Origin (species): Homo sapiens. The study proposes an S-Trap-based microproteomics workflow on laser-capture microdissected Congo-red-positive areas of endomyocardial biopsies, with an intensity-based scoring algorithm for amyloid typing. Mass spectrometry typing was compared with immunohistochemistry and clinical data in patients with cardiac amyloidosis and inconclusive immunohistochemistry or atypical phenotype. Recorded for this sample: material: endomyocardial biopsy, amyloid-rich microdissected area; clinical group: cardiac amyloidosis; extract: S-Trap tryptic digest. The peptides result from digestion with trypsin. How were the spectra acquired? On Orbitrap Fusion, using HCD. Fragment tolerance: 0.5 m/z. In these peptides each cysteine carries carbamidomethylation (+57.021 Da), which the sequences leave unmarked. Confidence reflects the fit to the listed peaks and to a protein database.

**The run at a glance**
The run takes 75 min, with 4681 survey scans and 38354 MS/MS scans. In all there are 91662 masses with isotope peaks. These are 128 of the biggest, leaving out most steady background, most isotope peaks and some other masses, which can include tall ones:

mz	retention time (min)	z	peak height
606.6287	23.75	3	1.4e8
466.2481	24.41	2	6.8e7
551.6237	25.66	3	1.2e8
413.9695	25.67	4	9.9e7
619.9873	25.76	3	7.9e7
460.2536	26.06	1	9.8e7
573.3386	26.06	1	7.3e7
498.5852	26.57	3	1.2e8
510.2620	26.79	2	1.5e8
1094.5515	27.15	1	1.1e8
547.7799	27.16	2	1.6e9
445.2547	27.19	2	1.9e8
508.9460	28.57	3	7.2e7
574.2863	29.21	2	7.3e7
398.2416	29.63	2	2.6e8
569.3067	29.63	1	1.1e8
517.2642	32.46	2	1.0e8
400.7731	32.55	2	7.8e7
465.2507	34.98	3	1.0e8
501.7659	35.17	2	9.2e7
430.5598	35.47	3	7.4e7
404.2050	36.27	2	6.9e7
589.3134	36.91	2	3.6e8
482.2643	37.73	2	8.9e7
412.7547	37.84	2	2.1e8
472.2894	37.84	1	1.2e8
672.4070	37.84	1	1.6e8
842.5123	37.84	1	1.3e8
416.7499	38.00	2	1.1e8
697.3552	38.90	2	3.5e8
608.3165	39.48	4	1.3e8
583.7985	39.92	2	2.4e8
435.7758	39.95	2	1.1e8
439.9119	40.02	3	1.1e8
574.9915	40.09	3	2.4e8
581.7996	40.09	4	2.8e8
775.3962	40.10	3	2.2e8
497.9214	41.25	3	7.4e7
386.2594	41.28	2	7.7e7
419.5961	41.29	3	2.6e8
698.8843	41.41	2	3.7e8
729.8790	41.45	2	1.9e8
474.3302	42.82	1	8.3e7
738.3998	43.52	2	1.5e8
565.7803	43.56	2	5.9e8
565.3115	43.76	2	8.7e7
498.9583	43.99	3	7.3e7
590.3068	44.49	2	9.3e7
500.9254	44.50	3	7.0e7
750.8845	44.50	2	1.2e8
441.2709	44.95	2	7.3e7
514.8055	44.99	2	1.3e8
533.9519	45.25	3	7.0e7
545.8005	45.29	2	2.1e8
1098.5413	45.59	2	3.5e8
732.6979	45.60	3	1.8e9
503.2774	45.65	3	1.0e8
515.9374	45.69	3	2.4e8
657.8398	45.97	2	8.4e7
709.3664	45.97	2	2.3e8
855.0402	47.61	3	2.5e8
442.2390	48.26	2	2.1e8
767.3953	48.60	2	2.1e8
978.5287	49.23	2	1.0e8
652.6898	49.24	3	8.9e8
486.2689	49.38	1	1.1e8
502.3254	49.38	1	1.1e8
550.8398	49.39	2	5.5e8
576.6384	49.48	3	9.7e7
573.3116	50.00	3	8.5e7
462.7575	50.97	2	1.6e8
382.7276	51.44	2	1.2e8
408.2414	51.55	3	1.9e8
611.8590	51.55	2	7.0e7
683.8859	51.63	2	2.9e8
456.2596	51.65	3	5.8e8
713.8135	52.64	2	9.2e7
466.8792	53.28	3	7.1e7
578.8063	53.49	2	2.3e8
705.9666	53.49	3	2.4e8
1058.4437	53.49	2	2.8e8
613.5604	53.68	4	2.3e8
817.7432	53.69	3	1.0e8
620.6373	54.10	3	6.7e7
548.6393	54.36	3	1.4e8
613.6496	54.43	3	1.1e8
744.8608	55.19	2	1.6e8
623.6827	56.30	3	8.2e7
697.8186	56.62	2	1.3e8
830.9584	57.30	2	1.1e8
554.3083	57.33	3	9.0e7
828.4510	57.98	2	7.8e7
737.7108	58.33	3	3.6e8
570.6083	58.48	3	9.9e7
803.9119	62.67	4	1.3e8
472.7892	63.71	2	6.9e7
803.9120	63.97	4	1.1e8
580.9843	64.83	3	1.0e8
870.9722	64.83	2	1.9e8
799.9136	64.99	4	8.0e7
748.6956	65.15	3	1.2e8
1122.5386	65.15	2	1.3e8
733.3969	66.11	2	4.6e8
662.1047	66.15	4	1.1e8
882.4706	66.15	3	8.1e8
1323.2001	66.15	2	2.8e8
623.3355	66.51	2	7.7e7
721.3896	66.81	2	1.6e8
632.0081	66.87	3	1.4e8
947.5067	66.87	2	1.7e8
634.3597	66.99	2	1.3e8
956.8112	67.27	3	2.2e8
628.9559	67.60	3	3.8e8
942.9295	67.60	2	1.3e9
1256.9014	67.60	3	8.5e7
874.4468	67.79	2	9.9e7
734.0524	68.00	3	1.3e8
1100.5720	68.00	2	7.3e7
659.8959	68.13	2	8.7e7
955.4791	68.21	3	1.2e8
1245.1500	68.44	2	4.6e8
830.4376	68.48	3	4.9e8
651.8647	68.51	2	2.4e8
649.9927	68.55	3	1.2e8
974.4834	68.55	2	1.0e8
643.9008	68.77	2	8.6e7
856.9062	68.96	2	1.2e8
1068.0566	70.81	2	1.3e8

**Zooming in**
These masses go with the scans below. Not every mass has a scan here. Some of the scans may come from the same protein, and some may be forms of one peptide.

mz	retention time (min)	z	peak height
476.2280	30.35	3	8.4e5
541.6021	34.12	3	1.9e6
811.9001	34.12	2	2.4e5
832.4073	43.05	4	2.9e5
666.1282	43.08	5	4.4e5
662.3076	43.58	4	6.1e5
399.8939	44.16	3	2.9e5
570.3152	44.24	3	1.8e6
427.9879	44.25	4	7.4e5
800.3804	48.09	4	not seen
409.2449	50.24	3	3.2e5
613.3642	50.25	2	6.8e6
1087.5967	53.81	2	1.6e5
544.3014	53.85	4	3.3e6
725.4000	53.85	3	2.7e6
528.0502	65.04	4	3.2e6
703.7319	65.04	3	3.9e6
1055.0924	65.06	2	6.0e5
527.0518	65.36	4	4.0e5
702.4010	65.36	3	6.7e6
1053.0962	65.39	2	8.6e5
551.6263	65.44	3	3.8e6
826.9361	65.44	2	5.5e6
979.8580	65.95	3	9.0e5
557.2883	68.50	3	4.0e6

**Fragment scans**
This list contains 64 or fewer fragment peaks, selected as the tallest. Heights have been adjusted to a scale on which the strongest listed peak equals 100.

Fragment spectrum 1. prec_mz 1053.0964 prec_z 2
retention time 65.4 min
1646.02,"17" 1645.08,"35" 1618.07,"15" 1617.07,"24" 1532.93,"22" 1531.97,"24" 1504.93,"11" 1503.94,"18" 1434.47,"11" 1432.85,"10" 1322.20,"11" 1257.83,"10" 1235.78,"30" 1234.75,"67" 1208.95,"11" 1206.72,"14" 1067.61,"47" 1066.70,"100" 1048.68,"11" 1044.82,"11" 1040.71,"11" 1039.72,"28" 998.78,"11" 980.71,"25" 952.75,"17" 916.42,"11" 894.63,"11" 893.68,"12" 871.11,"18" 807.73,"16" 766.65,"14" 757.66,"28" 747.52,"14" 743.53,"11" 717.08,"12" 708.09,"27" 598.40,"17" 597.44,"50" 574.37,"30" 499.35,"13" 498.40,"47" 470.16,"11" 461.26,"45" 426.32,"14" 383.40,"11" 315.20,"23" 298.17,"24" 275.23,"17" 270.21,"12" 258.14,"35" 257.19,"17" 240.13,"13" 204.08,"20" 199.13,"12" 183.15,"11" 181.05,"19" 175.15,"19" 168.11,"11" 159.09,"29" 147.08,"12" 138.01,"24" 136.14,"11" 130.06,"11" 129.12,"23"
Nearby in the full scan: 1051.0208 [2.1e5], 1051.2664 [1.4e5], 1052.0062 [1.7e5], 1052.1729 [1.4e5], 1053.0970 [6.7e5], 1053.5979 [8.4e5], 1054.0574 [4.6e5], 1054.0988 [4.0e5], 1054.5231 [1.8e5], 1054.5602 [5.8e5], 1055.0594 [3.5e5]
Candidate: LRLDVPISGDPAPTVIWQK
P(correct): 99%
From: Myosin-binding protein C, cardiac-type (MYBPC3, Q14896)
Explained peaks:
* 147.08 = y1
* 275.23 = y2
* 461.26 = y3
* 574.37 = y4
* 1039.72 = y9
* 270.21 = b2
* 383.40 = b3
* 498.40 = b4
* 597.44 = b5
* 807.73 = b7
* 894.63 = b8
* 1066.70 = b10
* 1234.75 = b12
* 1432.85 = b14
* 717.08 = b14++
* 1531.97 = b15
* 766.65 = b15++
* 1645.08 = b16
* 129.12 = y1-H2O
* 257.19 = y2-H2O
* 258.14 = y2-NH3
* 1048.68 = b10-H2O
* 1503.94 = a15
* 1617.07 = a16
* 159.09 = immonium W
* 499.35 = b4 isotope
* 598.40 = b5 isotope
* 1040.71 = y9 isotope
* 1067.61 = b10 isotope
* 1235.78 = b12 isotope
* 1532.93 = b15 isotope
* 1646.02 = b16 isotope

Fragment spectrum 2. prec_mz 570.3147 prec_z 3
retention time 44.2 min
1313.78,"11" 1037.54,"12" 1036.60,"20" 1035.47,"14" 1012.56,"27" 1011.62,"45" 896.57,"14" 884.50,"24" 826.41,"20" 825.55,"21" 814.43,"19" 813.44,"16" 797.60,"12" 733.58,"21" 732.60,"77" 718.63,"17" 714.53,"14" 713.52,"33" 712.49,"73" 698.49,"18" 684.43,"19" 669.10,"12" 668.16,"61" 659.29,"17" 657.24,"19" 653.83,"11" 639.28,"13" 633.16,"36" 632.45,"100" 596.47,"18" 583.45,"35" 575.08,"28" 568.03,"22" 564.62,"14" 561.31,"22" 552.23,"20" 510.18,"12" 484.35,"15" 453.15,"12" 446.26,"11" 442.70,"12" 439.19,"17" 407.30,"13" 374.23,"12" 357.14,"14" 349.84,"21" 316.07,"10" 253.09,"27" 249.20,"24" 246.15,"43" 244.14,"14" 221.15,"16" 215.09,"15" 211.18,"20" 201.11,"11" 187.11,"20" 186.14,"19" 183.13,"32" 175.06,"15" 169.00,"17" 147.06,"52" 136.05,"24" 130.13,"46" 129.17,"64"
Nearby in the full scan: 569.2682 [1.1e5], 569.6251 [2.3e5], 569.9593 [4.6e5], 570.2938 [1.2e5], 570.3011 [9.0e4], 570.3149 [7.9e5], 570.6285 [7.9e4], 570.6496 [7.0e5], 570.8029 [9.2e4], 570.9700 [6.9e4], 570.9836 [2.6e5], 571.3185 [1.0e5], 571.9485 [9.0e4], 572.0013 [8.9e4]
Candidate: IRLTVELADHDAEVK
P(correct): 99%
From: Myosin-binding protein C, cardiac-type (MYBPC3, Q14896)
Explained peaks:
* 147.06 = y1
* 246.15 = y2
* 446.26 = y4
* 561.31 = y5
* 698.49 = y6
* 349.84 = y6++
* 813.44 = y7
* 407.30 = y7++
* 884.50 = y8
* 442.70 = y8++
* 484.35 = b4
* 583.45 = b5
* 712.49 = b6
* 825.55 = b7
* 896.57 = b8
* 1011.62 = b9
* 575.08 = b10++
* 632.45 = b11++
* 668.16 = b12++
* 732.60 = b13++
* 129.17 = y1-H2O
* 684.43 = a6
* 357.14 = y3-H2O or b6++
* 564.62 = precursor-H2O+++
* 713.52 = b6 isotope
* 1012.56 = b9 isotope

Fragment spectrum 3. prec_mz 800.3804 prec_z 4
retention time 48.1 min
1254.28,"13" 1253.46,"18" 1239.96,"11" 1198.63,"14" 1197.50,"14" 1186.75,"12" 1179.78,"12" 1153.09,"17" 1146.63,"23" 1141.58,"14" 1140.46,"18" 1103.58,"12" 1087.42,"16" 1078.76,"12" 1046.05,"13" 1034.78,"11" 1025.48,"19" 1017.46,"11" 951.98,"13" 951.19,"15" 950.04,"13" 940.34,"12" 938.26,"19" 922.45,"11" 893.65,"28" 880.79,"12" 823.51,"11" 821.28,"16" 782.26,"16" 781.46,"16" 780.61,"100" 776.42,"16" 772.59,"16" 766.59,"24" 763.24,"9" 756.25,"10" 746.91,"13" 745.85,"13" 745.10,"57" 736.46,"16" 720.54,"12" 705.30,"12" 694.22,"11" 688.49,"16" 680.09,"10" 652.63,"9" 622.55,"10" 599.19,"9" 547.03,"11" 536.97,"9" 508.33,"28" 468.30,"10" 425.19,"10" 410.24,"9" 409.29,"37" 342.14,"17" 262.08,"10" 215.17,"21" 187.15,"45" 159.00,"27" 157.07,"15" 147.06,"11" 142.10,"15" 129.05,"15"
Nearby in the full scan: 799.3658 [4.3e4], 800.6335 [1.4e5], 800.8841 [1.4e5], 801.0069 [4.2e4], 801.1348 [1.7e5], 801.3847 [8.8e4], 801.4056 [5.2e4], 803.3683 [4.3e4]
Candidate: AITQGNKAPARPAPDAPEDTGDSDEWVFDK
P(correct): 99%
From: Myosin-binding protein C, cardiac-type (MYBPC3, Q14896)
Explained peaks:
* 147.06 = y1
* 262.08 = y2
* 409.29 = y3
* 508.33 = y4
* 823.51 = y6
* 1025.48 = y8
* 1140.46 = y9
* 1197.50 = y10
* 1046.05 = y19++
* 745.10 = b15++
* 780.61 = b16++
* 893.65 = b18++
* 951.19 = b19++
* 1078.76 = b22-H2O++
* 157.07 = a2
* 159.00 = immonium W
* 410.24 = y3 isotope
* 1141.58 = y9 isotope

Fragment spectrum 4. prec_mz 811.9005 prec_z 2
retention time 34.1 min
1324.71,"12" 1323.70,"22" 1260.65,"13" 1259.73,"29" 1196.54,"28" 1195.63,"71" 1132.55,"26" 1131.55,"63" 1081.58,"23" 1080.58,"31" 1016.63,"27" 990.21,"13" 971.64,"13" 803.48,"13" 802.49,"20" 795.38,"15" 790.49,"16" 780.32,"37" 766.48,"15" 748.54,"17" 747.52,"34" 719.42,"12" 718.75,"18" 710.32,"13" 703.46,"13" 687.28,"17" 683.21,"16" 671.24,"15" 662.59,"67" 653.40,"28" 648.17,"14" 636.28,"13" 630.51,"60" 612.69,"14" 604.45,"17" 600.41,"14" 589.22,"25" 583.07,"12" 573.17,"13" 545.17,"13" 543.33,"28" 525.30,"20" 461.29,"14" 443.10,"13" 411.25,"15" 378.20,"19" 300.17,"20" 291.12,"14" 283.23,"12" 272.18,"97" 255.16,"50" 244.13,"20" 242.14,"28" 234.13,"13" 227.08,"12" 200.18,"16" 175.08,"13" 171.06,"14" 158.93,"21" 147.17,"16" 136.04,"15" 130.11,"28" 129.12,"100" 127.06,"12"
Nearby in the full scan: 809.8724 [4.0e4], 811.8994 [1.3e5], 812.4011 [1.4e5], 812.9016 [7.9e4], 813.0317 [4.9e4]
Candidate: WLKN[Deamidated]GQEIQM[Oxidation]SGSK
P(correct): 99%
From: Myosin-binding protein C, cardiac-type (MYBPC3, Q14896)
Explained peaks:
* 147.17 = y1
* 234.13 = y2
* 291.12 = y3
* 378.20 = y4
* 653.40 = y6
* 766.48 = y7
* 1080.58 = y10
* 1195.63 = y11
* 1323.70 = y12
* 662.59 = y12++
* 300.17 = b2
* 543.33 = b4
* 600.41 = b5
* 129.12 = y1-H2O
* 411.25 = b3-NH3
* 272.18 = a2
* 525.30 = y5 or b4-H2O
* 1196.54 = y11 isotope
* 1324.71 = y12 isotope

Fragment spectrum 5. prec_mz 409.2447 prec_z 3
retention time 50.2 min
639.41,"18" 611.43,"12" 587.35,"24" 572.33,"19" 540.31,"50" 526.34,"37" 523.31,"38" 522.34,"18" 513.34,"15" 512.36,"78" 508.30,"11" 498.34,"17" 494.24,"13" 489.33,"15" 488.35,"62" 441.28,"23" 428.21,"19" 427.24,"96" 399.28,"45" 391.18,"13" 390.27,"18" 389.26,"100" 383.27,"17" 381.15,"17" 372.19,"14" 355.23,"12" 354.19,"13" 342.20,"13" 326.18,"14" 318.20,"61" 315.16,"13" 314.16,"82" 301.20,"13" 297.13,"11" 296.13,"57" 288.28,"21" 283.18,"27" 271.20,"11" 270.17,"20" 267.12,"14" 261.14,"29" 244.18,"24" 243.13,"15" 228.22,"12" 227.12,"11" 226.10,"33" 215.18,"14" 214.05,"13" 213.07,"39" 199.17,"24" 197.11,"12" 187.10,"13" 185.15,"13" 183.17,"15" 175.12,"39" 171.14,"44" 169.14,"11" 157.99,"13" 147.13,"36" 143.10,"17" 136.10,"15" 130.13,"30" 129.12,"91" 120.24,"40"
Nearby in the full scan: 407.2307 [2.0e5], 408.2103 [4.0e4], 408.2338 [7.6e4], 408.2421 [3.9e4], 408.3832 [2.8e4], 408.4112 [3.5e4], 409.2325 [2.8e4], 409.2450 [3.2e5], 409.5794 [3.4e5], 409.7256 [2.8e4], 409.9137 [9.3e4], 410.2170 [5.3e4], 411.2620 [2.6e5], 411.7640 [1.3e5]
Candidate: IPDTIVVVAGNK
P(correct): 99%
From: Myosin-binding protein C, cardiac-type (MYBPC3, Q14896)
Explained peaks:
* 147.13 = y1
* 261.14 = y2
* 318.20 = y3
* 389.26 = y4
* 488.35 = y5
* 587.35 = y6
* 508.30 = y10++
* 326.18 = b3
* 427.24 = b4
* 639.41 = b6
* 129.12 = y1-H2O
* 243.13 = y2-H2O
* 244.18 = y2-NH3
* 301.20 = y3-NH3
* 372.19 = y4-NH3
* 522.34 = b5-H2O
* 183.17 = a2
* 540.31 = b5 or b11++
* 390.27 = y4 isotope
* 428.21 = b4 isotope
* 489.33 = y5 isotope

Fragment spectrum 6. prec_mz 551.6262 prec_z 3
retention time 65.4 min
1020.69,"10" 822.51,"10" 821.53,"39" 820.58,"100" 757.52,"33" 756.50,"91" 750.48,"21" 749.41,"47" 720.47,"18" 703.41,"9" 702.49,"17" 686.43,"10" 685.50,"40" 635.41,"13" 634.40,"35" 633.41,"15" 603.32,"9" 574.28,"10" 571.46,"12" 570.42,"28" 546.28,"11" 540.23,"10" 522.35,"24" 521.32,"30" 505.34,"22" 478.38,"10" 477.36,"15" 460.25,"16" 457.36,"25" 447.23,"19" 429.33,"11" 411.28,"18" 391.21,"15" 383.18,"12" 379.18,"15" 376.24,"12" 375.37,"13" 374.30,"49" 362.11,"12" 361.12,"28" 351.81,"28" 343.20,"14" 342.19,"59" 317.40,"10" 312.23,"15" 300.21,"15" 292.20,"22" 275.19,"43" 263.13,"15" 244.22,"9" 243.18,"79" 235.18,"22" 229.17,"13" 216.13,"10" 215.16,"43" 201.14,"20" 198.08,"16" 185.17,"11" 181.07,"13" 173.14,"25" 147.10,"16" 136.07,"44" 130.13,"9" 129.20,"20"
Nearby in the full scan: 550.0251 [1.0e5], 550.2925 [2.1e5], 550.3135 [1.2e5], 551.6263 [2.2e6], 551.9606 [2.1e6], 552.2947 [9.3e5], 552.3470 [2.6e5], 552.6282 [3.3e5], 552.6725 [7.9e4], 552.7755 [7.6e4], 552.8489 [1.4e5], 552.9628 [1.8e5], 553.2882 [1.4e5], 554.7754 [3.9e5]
Candidate: LEVYQSIADLM[Oxidation]VGAK
P(correct): 99%
From: Myosin-binding protein C, cardiac-type (MYBPC3, Q14896)
Explained peaks:
* 147.10 = y1
* 275.19 = y3
* 374.30 = y4
* 521.32 = y5
* 634.40 = y6
* 749.41 = y7
* 820.58 = y8
* 1020.69 = y10
* 243.18 = b2
* 342.19 = b3
* 505.34 = b4
* 633.41 = b5
* 720.47 = b6
* 201.14 = y2-NH3
* 215.16 = a2
* 477.36 = a4
* 136.07 = immonium Y
* 635.41 = y6 isotope
* 750.48 = y7 isotope
* 821.53 = y8 isotope

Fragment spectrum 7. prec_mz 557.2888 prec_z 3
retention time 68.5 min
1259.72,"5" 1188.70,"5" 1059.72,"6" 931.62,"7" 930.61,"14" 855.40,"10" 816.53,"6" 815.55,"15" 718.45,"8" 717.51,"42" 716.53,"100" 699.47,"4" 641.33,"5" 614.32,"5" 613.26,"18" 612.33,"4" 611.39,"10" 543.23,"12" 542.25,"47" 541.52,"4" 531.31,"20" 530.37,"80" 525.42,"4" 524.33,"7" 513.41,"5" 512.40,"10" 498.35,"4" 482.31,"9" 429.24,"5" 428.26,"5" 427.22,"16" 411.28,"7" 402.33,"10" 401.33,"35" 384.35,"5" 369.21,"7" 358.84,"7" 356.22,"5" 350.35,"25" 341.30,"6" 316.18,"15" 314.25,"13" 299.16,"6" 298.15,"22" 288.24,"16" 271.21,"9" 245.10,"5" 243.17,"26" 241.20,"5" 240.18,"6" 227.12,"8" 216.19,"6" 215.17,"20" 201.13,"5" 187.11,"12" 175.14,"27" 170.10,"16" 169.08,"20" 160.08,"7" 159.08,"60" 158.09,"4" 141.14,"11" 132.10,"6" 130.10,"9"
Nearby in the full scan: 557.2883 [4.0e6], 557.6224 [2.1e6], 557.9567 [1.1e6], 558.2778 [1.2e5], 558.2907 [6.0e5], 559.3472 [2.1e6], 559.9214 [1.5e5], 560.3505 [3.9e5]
Candidate: LEAPAEEDVWEILR
P(correct): 99%
From: Myosin-binding protein C, cardiac-type (MYBPC3, Q14896)
Explained peaks:
* 175.14 = y1
* 288.24 = y2
* 401.33 = y3
* 201.13 = y3++
* 530.37 = y4
* 716.53 = y5
* 358.84 = y5++
* 815.55 = y6
* 930.61 = y7
* 1059.72 = y8
* 1188.70 = y9
* 1259.72 = y10
* 243.17 = b2
* 314.25 = b3
* 411.28 = b4
* 482.31 = b5
* 611.39 = b6
* 855.40 = b8
* 158.09 = y1-NH3
* 271.21 = y2-NH3
* 384.35 = y3-NH3
* 512.40 = y4-H2O
* 699.47 = y5-NH3
* 215.17 = a2
* 159.08 = immonium W
* 402.33 = y3 isotope
* 531.31 = y4 isotope
* 612.33 = b6 isotope
* 717.51 = y5 isotope
* 816.53 = y6 isotope
* 931.62 = y7 isotope

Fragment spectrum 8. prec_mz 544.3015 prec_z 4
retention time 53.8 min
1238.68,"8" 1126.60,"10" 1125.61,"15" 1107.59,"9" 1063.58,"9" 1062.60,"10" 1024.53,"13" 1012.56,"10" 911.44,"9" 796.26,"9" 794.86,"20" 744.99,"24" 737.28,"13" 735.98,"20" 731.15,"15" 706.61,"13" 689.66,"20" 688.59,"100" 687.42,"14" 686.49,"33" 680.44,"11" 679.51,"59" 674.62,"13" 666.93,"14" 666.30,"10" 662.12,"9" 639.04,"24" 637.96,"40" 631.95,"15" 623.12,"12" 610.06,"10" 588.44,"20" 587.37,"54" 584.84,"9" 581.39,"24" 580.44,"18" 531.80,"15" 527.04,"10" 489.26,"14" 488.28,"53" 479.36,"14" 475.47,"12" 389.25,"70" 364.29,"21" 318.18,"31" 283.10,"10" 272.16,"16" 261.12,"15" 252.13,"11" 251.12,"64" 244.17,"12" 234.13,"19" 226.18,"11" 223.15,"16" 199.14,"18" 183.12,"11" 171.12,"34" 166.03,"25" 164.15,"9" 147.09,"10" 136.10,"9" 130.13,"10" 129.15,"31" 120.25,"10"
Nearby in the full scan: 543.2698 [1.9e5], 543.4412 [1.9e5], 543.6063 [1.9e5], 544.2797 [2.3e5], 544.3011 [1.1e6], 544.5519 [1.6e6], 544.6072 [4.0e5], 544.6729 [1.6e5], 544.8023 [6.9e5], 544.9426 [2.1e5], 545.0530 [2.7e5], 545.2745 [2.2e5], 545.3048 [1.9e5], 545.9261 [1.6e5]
Relative to scan 5, the neutral mass is about 948.46 Da heavier. Recurring here: that scan's y1, y2, y3, y4, y5 and y6.
Candidate: IHLDCPGRIPDTIVVVAGNK
P(correct): 99%
From: Myosin-binding protein C, cardiac-type (MYBPC3, Q14896)
Explained peaks:
* 147.09 = y1
* 261.12 = y2
* 318.18 = y3
* 389.25 = y4
* 488.28 = y5
* 587.37 = y6
* 686.49 = y7
* 251.12 = b2
* 364.29 = b3
* 479.36 = b4
* 475.47 = b8++
* 1062.60 = b9
* 531.80 = b9++
* 580.44 = b10++
* 637.96 = b11++
* 688.59 = b12++
* 744.99 = b13++
* 129.15 = y1-H2O
* 244.17 = y2-NH3
* 679.51 = b12-H2O++
* 735.98 = b13-H2O++
* 223.15 = a2
* 489.26 = y5 isotope
* 588.44 = y6 isotope
* 687.42 = y7 isotope

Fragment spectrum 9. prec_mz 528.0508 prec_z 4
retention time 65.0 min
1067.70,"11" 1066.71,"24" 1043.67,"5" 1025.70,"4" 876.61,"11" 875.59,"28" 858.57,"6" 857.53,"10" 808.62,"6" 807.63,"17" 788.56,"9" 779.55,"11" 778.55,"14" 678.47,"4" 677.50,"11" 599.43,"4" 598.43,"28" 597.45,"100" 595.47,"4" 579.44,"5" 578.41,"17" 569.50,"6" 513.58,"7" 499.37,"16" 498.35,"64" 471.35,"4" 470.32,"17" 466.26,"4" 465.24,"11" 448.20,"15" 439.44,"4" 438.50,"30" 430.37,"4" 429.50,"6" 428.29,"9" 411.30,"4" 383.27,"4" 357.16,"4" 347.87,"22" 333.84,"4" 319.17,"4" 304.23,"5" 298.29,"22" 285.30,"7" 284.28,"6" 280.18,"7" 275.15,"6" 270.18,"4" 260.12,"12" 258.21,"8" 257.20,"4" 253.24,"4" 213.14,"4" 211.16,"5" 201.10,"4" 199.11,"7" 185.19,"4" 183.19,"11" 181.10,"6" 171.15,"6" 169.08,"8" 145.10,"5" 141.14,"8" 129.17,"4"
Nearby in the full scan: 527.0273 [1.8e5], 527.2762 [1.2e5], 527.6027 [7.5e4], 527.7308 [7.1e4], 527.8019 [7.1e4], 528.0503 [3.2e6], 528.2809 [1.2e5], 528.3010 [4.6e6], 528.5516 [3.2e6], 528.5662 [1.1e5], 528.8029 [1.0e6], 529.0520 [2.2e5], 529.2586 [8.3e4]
Compared with scan 1, the neutral mass is about 4.00 Da heavier. Recurring here: scan 1's b2, b3, b4, b5, b7, b10 and y2. Shifted by that mass: scan 1's y3 to 465.24, y4 to 578.41, y9 to 1043.67.
Candidate: LRLDVPISGDPAPTVIW[Trp->Kynurenin]QK
P(correct): 90%
From: Myosin-binding protein C, cardiac-type (MYBPC3, Q14896)
Explained peaks:
* 275.15 = y2
* 465.24 = y3
* 578.41 = y4
* 677.50 = y5
* 778.55 = y6
* 875.59 = y7
* 438.50 = y7++
* 1043.67 = y9
* 270.18 = b2
* 383.27 = b3
* 498.35 = b4
* 597.45 = b5
* 347.87 = b6++
* 807.63 = b7
* 1066.71 = b10
* 129.17 = y1-H2O
* 257.20 = y2-H2O
* 258.21 = y2-NH3
* 857.53 = y7-H2O
* 1025.70 = y9-H2O
* 253.24 = b2-NH3
* 470.32 = a4
* 569.50 = a5
* 448.20 = b8++ or y3-NH3
* 466.26 = y3 isotope
* 499.37 = b4 isotope
* 598.43 = b5 isotope
* 678.47 = y5 isotope
* 808.62 = b7 isotope
* 1067.70 = b10 isotope

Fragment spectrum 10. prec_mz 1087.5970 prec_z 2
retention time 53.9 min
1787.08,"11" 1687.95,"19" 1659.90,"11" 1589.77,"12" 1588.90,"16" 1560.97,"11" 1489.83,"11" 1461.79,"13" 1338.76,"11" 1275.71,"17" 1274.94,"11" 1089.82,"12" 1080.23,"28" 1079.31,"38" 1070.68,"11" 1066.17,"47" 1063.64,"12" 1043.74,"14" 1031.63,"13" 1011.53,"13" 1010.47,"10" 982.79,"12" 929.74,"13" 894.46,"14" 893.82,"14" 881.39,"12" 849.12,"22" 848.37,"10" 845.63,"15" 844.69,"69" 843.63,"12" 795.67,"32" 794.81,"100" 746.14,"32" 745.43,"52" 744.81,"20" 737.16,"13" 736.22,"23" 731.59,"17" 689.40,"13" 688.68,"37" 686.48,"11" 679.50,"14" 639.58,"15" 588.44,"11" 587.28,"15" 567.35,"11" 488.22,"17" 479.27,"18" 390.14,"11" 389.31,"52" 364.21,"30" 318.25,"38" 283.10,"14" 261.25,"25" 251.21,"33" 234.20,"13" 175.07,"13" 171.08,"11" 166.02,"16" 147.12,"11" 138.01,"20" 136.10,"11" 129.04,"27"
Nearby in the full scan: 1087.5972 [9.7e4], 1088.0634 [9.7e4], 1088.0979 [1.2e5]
Same neutral mass as scan 8, at another charge and at about the same time. The peaks in common include scan 8's b12++, y1, y2, y3, y4, y5, y6 and y7.
Candidate: IHLDCPGRIPDTIVVVAGNK
P(correct): 99%
From: Myosin-binding protein C, cardiac-type (MYBPC3, Q14896)
Explained peaks:
* 147.12 = y1
* 261.25 = y2
* 318.25 = y3
* 389.31 = y4
* 488.22 = y5
* 587.28 = y6
* 686.48 = y7
* 251.21 = b2
* 364.21 = b3
* 479.27 = b4
* 736.22 = b6
* 688.68 = b12++
* 794.81 = b14++
* 129.04 = y1-H2O
* 390.14 = y4 isotope
* 737.16 = b6 isotope

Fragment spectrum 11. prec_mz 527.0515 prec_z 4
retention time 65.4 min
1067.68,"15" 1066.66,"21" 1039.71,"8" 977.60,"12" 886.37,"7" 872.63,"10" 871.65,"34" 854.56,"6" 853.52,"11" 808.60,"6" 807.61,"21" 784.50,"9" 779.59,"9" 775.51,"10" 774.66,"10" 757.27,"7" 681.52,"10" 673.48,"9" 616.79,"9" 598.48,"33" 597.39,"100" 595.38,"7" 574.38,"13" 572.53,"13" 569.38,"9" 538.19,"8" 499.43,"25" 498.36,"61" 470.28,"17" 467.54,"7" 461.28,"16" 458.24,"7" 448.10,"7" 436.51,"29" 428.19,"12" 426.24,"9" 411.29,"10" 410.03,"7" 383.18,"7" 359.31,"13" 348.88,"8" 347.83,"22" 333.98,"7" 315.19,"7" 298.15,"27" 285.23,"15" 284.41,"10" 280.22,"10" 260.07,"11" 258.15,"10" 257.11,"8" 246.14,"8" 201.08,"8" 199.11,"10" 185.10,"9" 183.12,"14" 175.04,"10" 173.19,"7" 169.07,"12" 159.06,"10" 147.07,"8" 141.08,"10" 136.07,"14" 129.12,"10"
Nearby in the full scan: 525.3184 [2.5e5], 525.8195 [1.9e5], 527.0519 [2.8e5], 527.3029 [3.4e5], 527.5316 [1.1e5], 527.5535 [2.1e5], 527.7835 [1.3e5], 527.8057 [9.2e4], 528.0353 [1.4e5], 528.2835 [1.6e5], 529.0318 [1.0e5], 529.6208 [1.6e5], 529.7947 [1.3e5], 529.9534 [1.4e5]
The same neutral mass as scan 1, in a different charge state and at about the same time. The peaks in common include scan 1's b4, b5, b7, b10, y1, y3, y4 and y9.
Candidate: LRLDVPISGDPAPTVIWQK
P(correct): 99%
From: Myosin-binding protein C, cardiac-type (MYBPC3, Q14896)
Explained peaks:
* 147.07 = y1
* 461.28 = y3
* 574.38 = y4
* 673.48 = y5
* 871.65 = y7
* 436.51 = y7++
* 1039.71 = y9
* 383.18 = b3
* 498.36 = b4
* 597.39 = b5
* 347.83 = b6++
* 807.61 = b7
* 448.10 = b8++
* 1066.66 = b10
* 129.12 = y1-H2O
* 258.15 = y2-NH3
* 467.54 = b9-H2O++
* 779.59 = a7
* 159.06 = immonium W
* 499.43 = b4 isotope
* 598.48 = b5 isotope
* 808.60 = b7 isotope
* 872.63 = y7 isotope
* 1067.68 = b10 isotope

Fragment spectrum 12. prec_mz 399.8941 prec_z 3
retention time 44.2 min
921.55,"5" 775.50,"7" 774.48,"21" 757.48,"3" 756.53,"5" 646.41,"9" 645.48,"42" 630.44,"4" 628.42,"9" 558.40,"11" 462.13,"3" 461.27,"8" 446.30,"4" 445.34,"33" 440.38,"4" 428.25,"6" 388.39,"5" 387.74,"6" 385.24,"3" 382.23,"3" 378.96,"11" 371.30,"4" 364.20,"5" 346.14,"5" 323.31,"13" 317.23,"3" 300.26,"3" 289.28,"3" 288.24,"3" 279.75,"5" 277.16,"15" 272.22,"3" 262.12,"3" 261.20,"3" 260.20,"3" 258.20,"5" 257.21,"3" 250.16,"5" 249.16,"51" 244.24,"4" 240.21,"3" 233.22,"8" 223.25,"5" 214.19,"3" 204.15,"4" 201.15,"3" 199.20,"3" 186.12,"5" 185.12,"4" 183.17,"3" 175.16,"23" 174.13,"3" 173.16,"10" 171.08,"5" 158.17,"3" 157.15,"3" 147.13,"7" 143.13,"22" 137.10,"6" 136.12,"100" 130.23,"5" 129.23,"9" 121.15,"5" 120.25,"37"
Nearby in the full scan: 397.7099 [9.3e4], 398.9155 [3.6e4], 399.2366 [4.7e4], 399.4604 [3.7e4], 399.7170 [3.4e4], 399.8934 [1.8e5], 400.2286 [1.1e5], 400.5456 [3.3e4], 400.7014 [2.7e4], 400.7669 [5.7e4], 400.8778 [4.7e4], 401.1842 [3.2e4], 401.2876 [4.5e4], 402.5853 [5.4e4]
Candidate: YIFESIGAK[Methyl]R
P(correct): 90%
From: Myosin-binding protein C, cardiac-type (MYBPC3, Q14896)
Explained peaks:
* 175.16 = y1
* 317.23 = y2
* 388.39 = y3
* 445.34 = y4
* 558.40 = y5
* 279.75 = y5++
* 645.48 = y6
* 323.31 = y6++
* 774.48 = y7
* 387.74 = y7++
* 921.55 = y8
* 461.27 = y8++
* 277.16 = b2
* 157.15 = y1-H2O
* 300.26 = y2-NH3
* 371.30 = y3-NH3
* 428.25 = y4-NH3
* 628.42 = y6-NH3
* 378.96 = y7-H2O++
* 249.16 = a2
* 120.25 = immonium F
* 136.12 = immonium Y
* 446.30 = y4 isotope
* 646.41 = y6 isotope
* 775.50 = y7 isotope

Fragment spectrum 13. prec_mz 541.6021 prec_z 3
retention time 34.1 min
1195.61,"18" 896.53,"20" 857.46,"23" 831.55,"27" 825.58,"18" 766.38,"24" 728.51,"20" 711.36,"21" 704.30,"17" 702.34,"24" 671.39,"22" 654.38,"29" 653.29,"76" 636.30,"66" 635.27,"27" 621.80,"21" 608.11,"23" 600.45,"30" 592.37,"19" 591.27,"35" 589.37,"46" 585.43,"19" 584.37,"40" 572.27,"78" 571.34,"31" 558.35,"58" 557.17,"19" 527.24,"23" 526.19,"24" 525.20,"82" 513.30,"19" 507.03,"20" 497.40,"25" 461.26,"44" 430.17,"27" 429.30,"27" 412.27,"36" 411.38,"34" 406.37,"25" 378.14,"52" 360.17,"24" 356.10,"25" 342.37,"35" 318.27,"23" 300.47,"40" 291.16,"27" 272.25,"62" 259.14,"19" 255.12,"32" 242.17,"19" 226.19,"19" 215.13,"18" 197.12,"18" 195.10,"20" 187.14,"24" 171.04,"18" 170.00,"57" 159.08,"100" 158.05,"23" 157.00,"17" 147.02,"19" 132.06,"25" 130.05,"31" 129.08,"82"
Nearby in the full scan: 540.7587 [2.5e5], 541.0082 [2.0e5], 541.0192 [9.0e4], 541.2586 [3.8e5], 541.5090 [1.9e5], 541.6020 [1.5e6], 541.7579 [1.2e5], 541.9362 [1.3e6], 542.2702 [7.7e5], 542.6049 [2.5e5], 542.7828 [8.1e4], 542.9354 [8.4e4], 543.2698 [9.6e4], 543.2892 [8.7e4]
Same neutral mass as scan 4, at another charge and at about the same time. Shared peaks include that scan's b5, y1, y3, y4, y6, y7 and y11.
Candidate: WLKN[Deamidated]GQEIQM[Oxidation]SGSK
P(correct): 95%
From: Myosin-binding protein C, cardiac-type (MYBPC3, Q14896)
Explained peaks:
* 147.02 = y1
* 291.16 = y3
* 378.14 = y4
* 525.20 = y5
* 653.29 = y6
* 766.38 = y7
* 1195.61 = y11
* 215.13 = b3++
* 600.45 = b5
* 728.51 = b6
* 857.46 = b7
* 429.30 = b7++
* 129.08 = y1-H2O
* 360.17 = y4-H2O
* 635.27 = y6-H2O
* 636.30 = y6-NH3
* 711.36 = b6-NH3
* 272.25 = a2 or b4++
* 159.08 = immonium W
* 526.19 = y5 isotope
* 654.38 = y6 isotope

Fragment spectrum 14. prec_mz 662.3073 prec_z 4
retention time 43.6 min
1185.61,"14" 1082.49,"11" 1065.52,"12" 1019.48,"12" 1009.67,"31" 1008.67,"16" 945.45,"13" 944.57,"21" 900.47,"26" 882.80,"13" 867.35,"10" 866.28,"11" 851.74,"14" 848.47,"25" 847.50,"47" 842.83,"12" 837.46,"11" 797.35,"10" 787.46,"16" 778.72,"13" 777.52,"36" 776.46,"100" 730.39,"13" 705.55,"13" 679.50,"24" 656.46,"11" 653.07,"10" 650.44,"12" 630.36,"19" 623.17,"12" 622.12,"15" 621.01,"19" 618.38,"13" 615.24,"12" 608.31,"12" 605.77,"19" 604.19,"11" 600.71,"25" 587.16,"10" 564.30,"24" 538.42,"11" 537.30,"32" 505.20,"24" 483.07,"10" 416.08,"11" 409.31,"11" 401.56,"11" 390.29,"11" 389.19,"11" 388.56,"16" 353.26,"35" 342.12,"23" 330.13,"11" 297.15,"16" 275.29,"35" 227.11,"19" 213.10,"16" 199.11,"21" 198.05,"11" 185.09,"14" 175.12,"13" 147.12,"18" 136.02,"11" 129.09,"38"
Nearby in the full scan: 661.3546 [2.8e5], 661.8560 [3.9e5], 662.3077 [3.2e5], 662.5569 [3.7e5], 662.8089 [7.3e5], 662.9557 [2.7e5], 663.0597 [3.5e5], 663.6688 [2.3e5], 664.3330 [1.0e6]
Candidate: APARPAPDAPEDTGDSDEW[Dioxidation]VFDKK
P(correct): 85%
From: Myosin-binding protein C, cardiac-type (MYBPC3, Q14896)
Explained peaks:
* 147.12 = y1
* 275.29 = y2
* 390.29 = y3
* 537.30 = y4
* 1185.61 = y9
* 679.50 = y11++
* 787.46 = y13++
* 900.47 = y15++
* 564.30 = b6
* 776.46 = b8
* 847.50 = b9
* 944.57 = b10
* 129.09 = y1-H2O
* 618.38 = y5-H2O
* 837.46 = y6-NH3
* 538.42 = y4 isotope
* 777.52 = b8 isotope
* 848.47 = b9 isotope
* 945.45 = b10 isotope

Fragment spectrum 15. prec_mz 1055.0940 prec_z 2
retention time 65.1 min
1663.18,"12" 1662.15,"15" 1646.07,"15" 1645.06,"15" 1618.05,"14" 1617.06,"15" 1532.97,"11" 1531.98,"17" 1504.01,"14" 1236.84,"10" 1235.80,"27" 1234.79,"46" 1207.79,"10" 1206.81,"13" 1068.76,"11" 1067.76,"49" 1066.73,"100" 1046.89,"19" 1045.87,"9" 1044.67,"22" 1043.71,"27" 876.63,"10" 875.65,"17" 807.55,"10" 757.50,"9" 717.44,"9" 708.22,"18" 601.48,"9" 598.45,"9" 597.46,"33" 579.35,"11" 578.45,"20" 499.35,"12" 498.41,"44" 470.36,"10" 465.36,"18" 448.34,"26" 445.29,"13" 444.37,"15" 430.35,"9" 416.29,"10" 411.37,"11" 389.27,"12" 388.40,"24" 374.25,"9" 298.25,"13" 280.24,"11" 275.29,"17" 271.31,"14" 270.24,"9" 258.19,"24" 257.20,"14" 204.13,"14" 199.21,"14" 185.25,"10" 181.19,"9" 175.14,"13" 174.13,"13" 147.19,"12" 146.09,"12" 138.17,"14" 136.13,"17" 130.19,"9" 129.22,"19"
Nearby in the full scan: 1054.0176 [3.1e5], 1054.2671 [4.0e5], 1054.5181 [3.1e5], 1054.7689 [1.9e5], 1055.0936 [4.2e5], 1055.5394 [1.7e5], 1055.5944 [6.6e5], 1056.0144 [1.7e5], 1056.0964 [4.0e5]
Same neutral mass as scan 9, at another charge and at about the same time. Recurring here: that scan's b5, b7, b10, y2, y3, y4, y7 and y9.
Candidate: LRLDVPISGDPAPTVIW[Trp->Kynurenin]QK
P(correct): 90%
From: Myosin-binding protein C, cardiac-type (MYBPC3, Q14896)
Explained peaks:
* 147.19 = y1
* 275.29 = y2
* 465.36 = y3
* 578.45 = y4
* 875.65 = y7
* 1043.71 = y9
* 270.24 = b2
* 498.41 = b4
* 597.46 = b5
* 807.55 = b7
* 1066.73 = b10
* 1234.79 = b12
* 1531.98 = b15
* 1645.06 = b16
* 129.22 = y1-H2O
* 257.20 = y2-H2O
* 258.19 = y2-NH3
* 448.34 = y3-NH3
* 470.36 = a4
* 1206.81 = a12
* 1504.01 = a15
* 1617.06 = a16
* 499.35 = b4 isotope
* 598.45 = b5 isotope
* 1044.67 = y9 isotope
* 1067.76 = b10 isotope
* 1235.80 = b12 isotope
* 1532.97 = b15 isotope
* 1646.07 = b16 isotope

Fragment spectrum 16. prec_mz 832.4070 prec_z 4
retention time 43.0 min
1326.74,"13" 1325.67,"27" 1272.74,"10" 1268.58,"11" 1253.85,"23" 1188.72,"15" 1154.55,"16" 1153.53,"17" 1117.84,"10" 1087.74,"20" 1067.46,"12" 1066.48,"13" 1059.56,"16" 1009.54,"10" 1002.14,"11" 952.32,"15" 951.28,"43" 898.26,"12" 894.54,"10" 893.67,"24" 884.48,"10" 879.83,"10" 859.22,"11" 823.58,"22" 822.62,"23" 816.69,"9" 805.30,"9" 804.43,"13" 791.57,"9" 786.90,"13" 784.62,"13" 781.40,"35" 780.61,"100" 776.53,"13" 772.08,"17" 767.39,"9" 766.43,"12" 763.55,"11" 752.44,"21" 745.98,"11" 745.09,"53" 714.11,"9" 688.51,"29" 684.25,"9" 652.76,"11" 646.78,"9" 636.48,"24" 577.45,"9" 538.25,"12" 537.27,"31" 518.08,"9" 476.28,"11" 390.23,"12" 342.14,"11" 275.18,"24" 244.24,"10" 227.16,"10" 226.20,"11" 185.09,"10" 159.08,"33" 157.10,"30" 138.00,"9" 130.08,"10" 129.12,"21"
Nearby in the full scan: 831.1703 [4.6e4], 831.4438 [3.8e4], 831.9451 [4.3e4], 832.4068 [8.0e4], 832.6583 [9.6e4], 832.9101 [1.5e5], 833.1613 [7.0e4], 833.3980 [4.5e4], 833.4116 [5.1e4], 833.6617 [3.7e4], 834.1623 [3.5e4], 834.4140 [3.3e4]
Relative to scan 3, the neutral mass is about 128.11 Da heavier. Recurring here: that scan's b15++, b16++ and b18++. Shifted by that mass: scan 3's y1 to 275.18 (y2 here), y2 to 390.23 (y3 here), y3 to 537.27 (y4 here), y4 to 636.48 (y5 here), y8 to 1153.53 (y9 here).
Candidate: AITQGNKAPARPAPDAPEDTGDSDEWVFDKK
P(correct): 99%
From: Myosin-binding protein C, cardiac-type (MYBPC3, Q14896)
Explained peaks:
* 275.18 = y2
* 390.23 = y3
* 537.27 = y4
* 636.48 = y5
* 822.62 = y6
* 1066.48 = y8
* 1153.53 = y9
* 577.45 = y9++
* 1268.58 = y10
* 1325.67 = y11
* 185.09 = b2
* 745.09 = b15++
* 780.61 = b16++
* 893.67 = b18++
* 1087.74 = b22++
* 129.12 = y1-H2O
* 804.43 = y6-H2O
* 766.43 = b8-H2O
* 157.10 = a2
* 884.48 = y15++ or b18-H2O++
* 951.28 = y7 or b19++
* 1188.72 = b24++ or b12-NH3
* 159.08 = immonium W
* 538.25 = y4 isotope
* 1326.74 = y11 isotope

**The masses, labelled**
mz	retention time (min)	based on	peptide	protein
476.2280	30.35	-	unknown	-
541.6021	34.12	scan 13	WLKN[Deamidated]GQEIQM[Oxidation]SGSK	MYBPC3
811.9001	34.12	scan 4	WLKN[Deamidated]GQEIQM[Oxidation]SGSK	MYBPC3
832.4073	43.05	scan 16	AITQGNKAPARPAPDAPEDTGDSDEWVFDKK	MYBPC3
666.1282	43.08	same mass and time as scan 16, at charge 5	AITQGNKAPARPAPDAPEDTGDSDEWVFDKK	MYBPC3
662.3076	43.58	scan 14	APARPAPDAPEDTGDSDEW[Dioxidation]VFDKK	MYBPC3
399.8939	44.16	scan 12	YIFESIGAK[Methyl]R	MYBPC3
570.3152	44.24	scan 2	IRLTVELADHDAEVK	MYBPC3
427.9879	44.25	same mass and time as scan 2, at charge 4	IRLTVELADHDAEVK	MYBPC3
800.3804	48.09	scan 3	AITQGNKAPARPAPDAPEDTGDSDEWVFDK	MYBPC3
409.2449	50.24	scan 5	IPDTIVVVAGNK	MYBPC3
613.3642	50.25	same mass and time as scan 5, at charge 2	IPDTIVVVAGNK	MYBPC3
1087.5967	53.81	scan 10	IHLDCPGRIPDTIVVVAGNK	MYBPC3
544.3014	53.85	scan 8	IHLDCPGRIPDTIVVVAGNK	MYBPC3
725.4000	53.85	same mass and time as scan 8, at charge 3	IHLDCPGRIPDTIVVVAGNK	MYBPC3
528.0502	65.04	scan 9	LRLDVPISGDPAPTVIW[Trp->Kynurenin]QK	MYBPC3
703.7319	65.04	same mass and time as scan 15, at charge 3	LRLDVPISGDPAPTVIW[Trp->Kynurenin]QK	MYBPC3
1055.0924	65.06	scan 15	LRLDVPISGDPAPTVIW[Trp->Kynurenin]QK	MYBPC3
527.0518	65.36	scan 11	LRLDVPISGDPAPTVIWQK	MYBPC3
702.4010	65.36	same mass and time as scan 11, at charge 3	LRLDVPISGDPAPTVIWQK	MYBPC3
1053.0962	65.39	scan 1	LRLDVPISGDPAPTVIWQK	MYBPC3
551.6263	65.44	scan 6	LEVYQSIADLM[Oxidation]VGAK	MYBPC3
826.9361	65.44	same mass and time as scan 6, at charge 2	LEVYQSIADLM[Oxidation]VGAK	MYBPC3
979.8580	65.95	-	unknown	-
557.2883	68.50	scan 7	LEAPAEEDVWEILR	MYBPC3

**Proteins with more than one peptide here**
- Scans 1, 2, 3, 4, 5, 6, 7, 8, 9, 10, 11, 12, 13, 14, 15 and 16: 11 peptides of Myosin-binding protein C, cardiac-type (MYBPC3, Q14896). These scans cover residues 313-326, 381-419, 545-559 and 647-716 of its 1274 residues.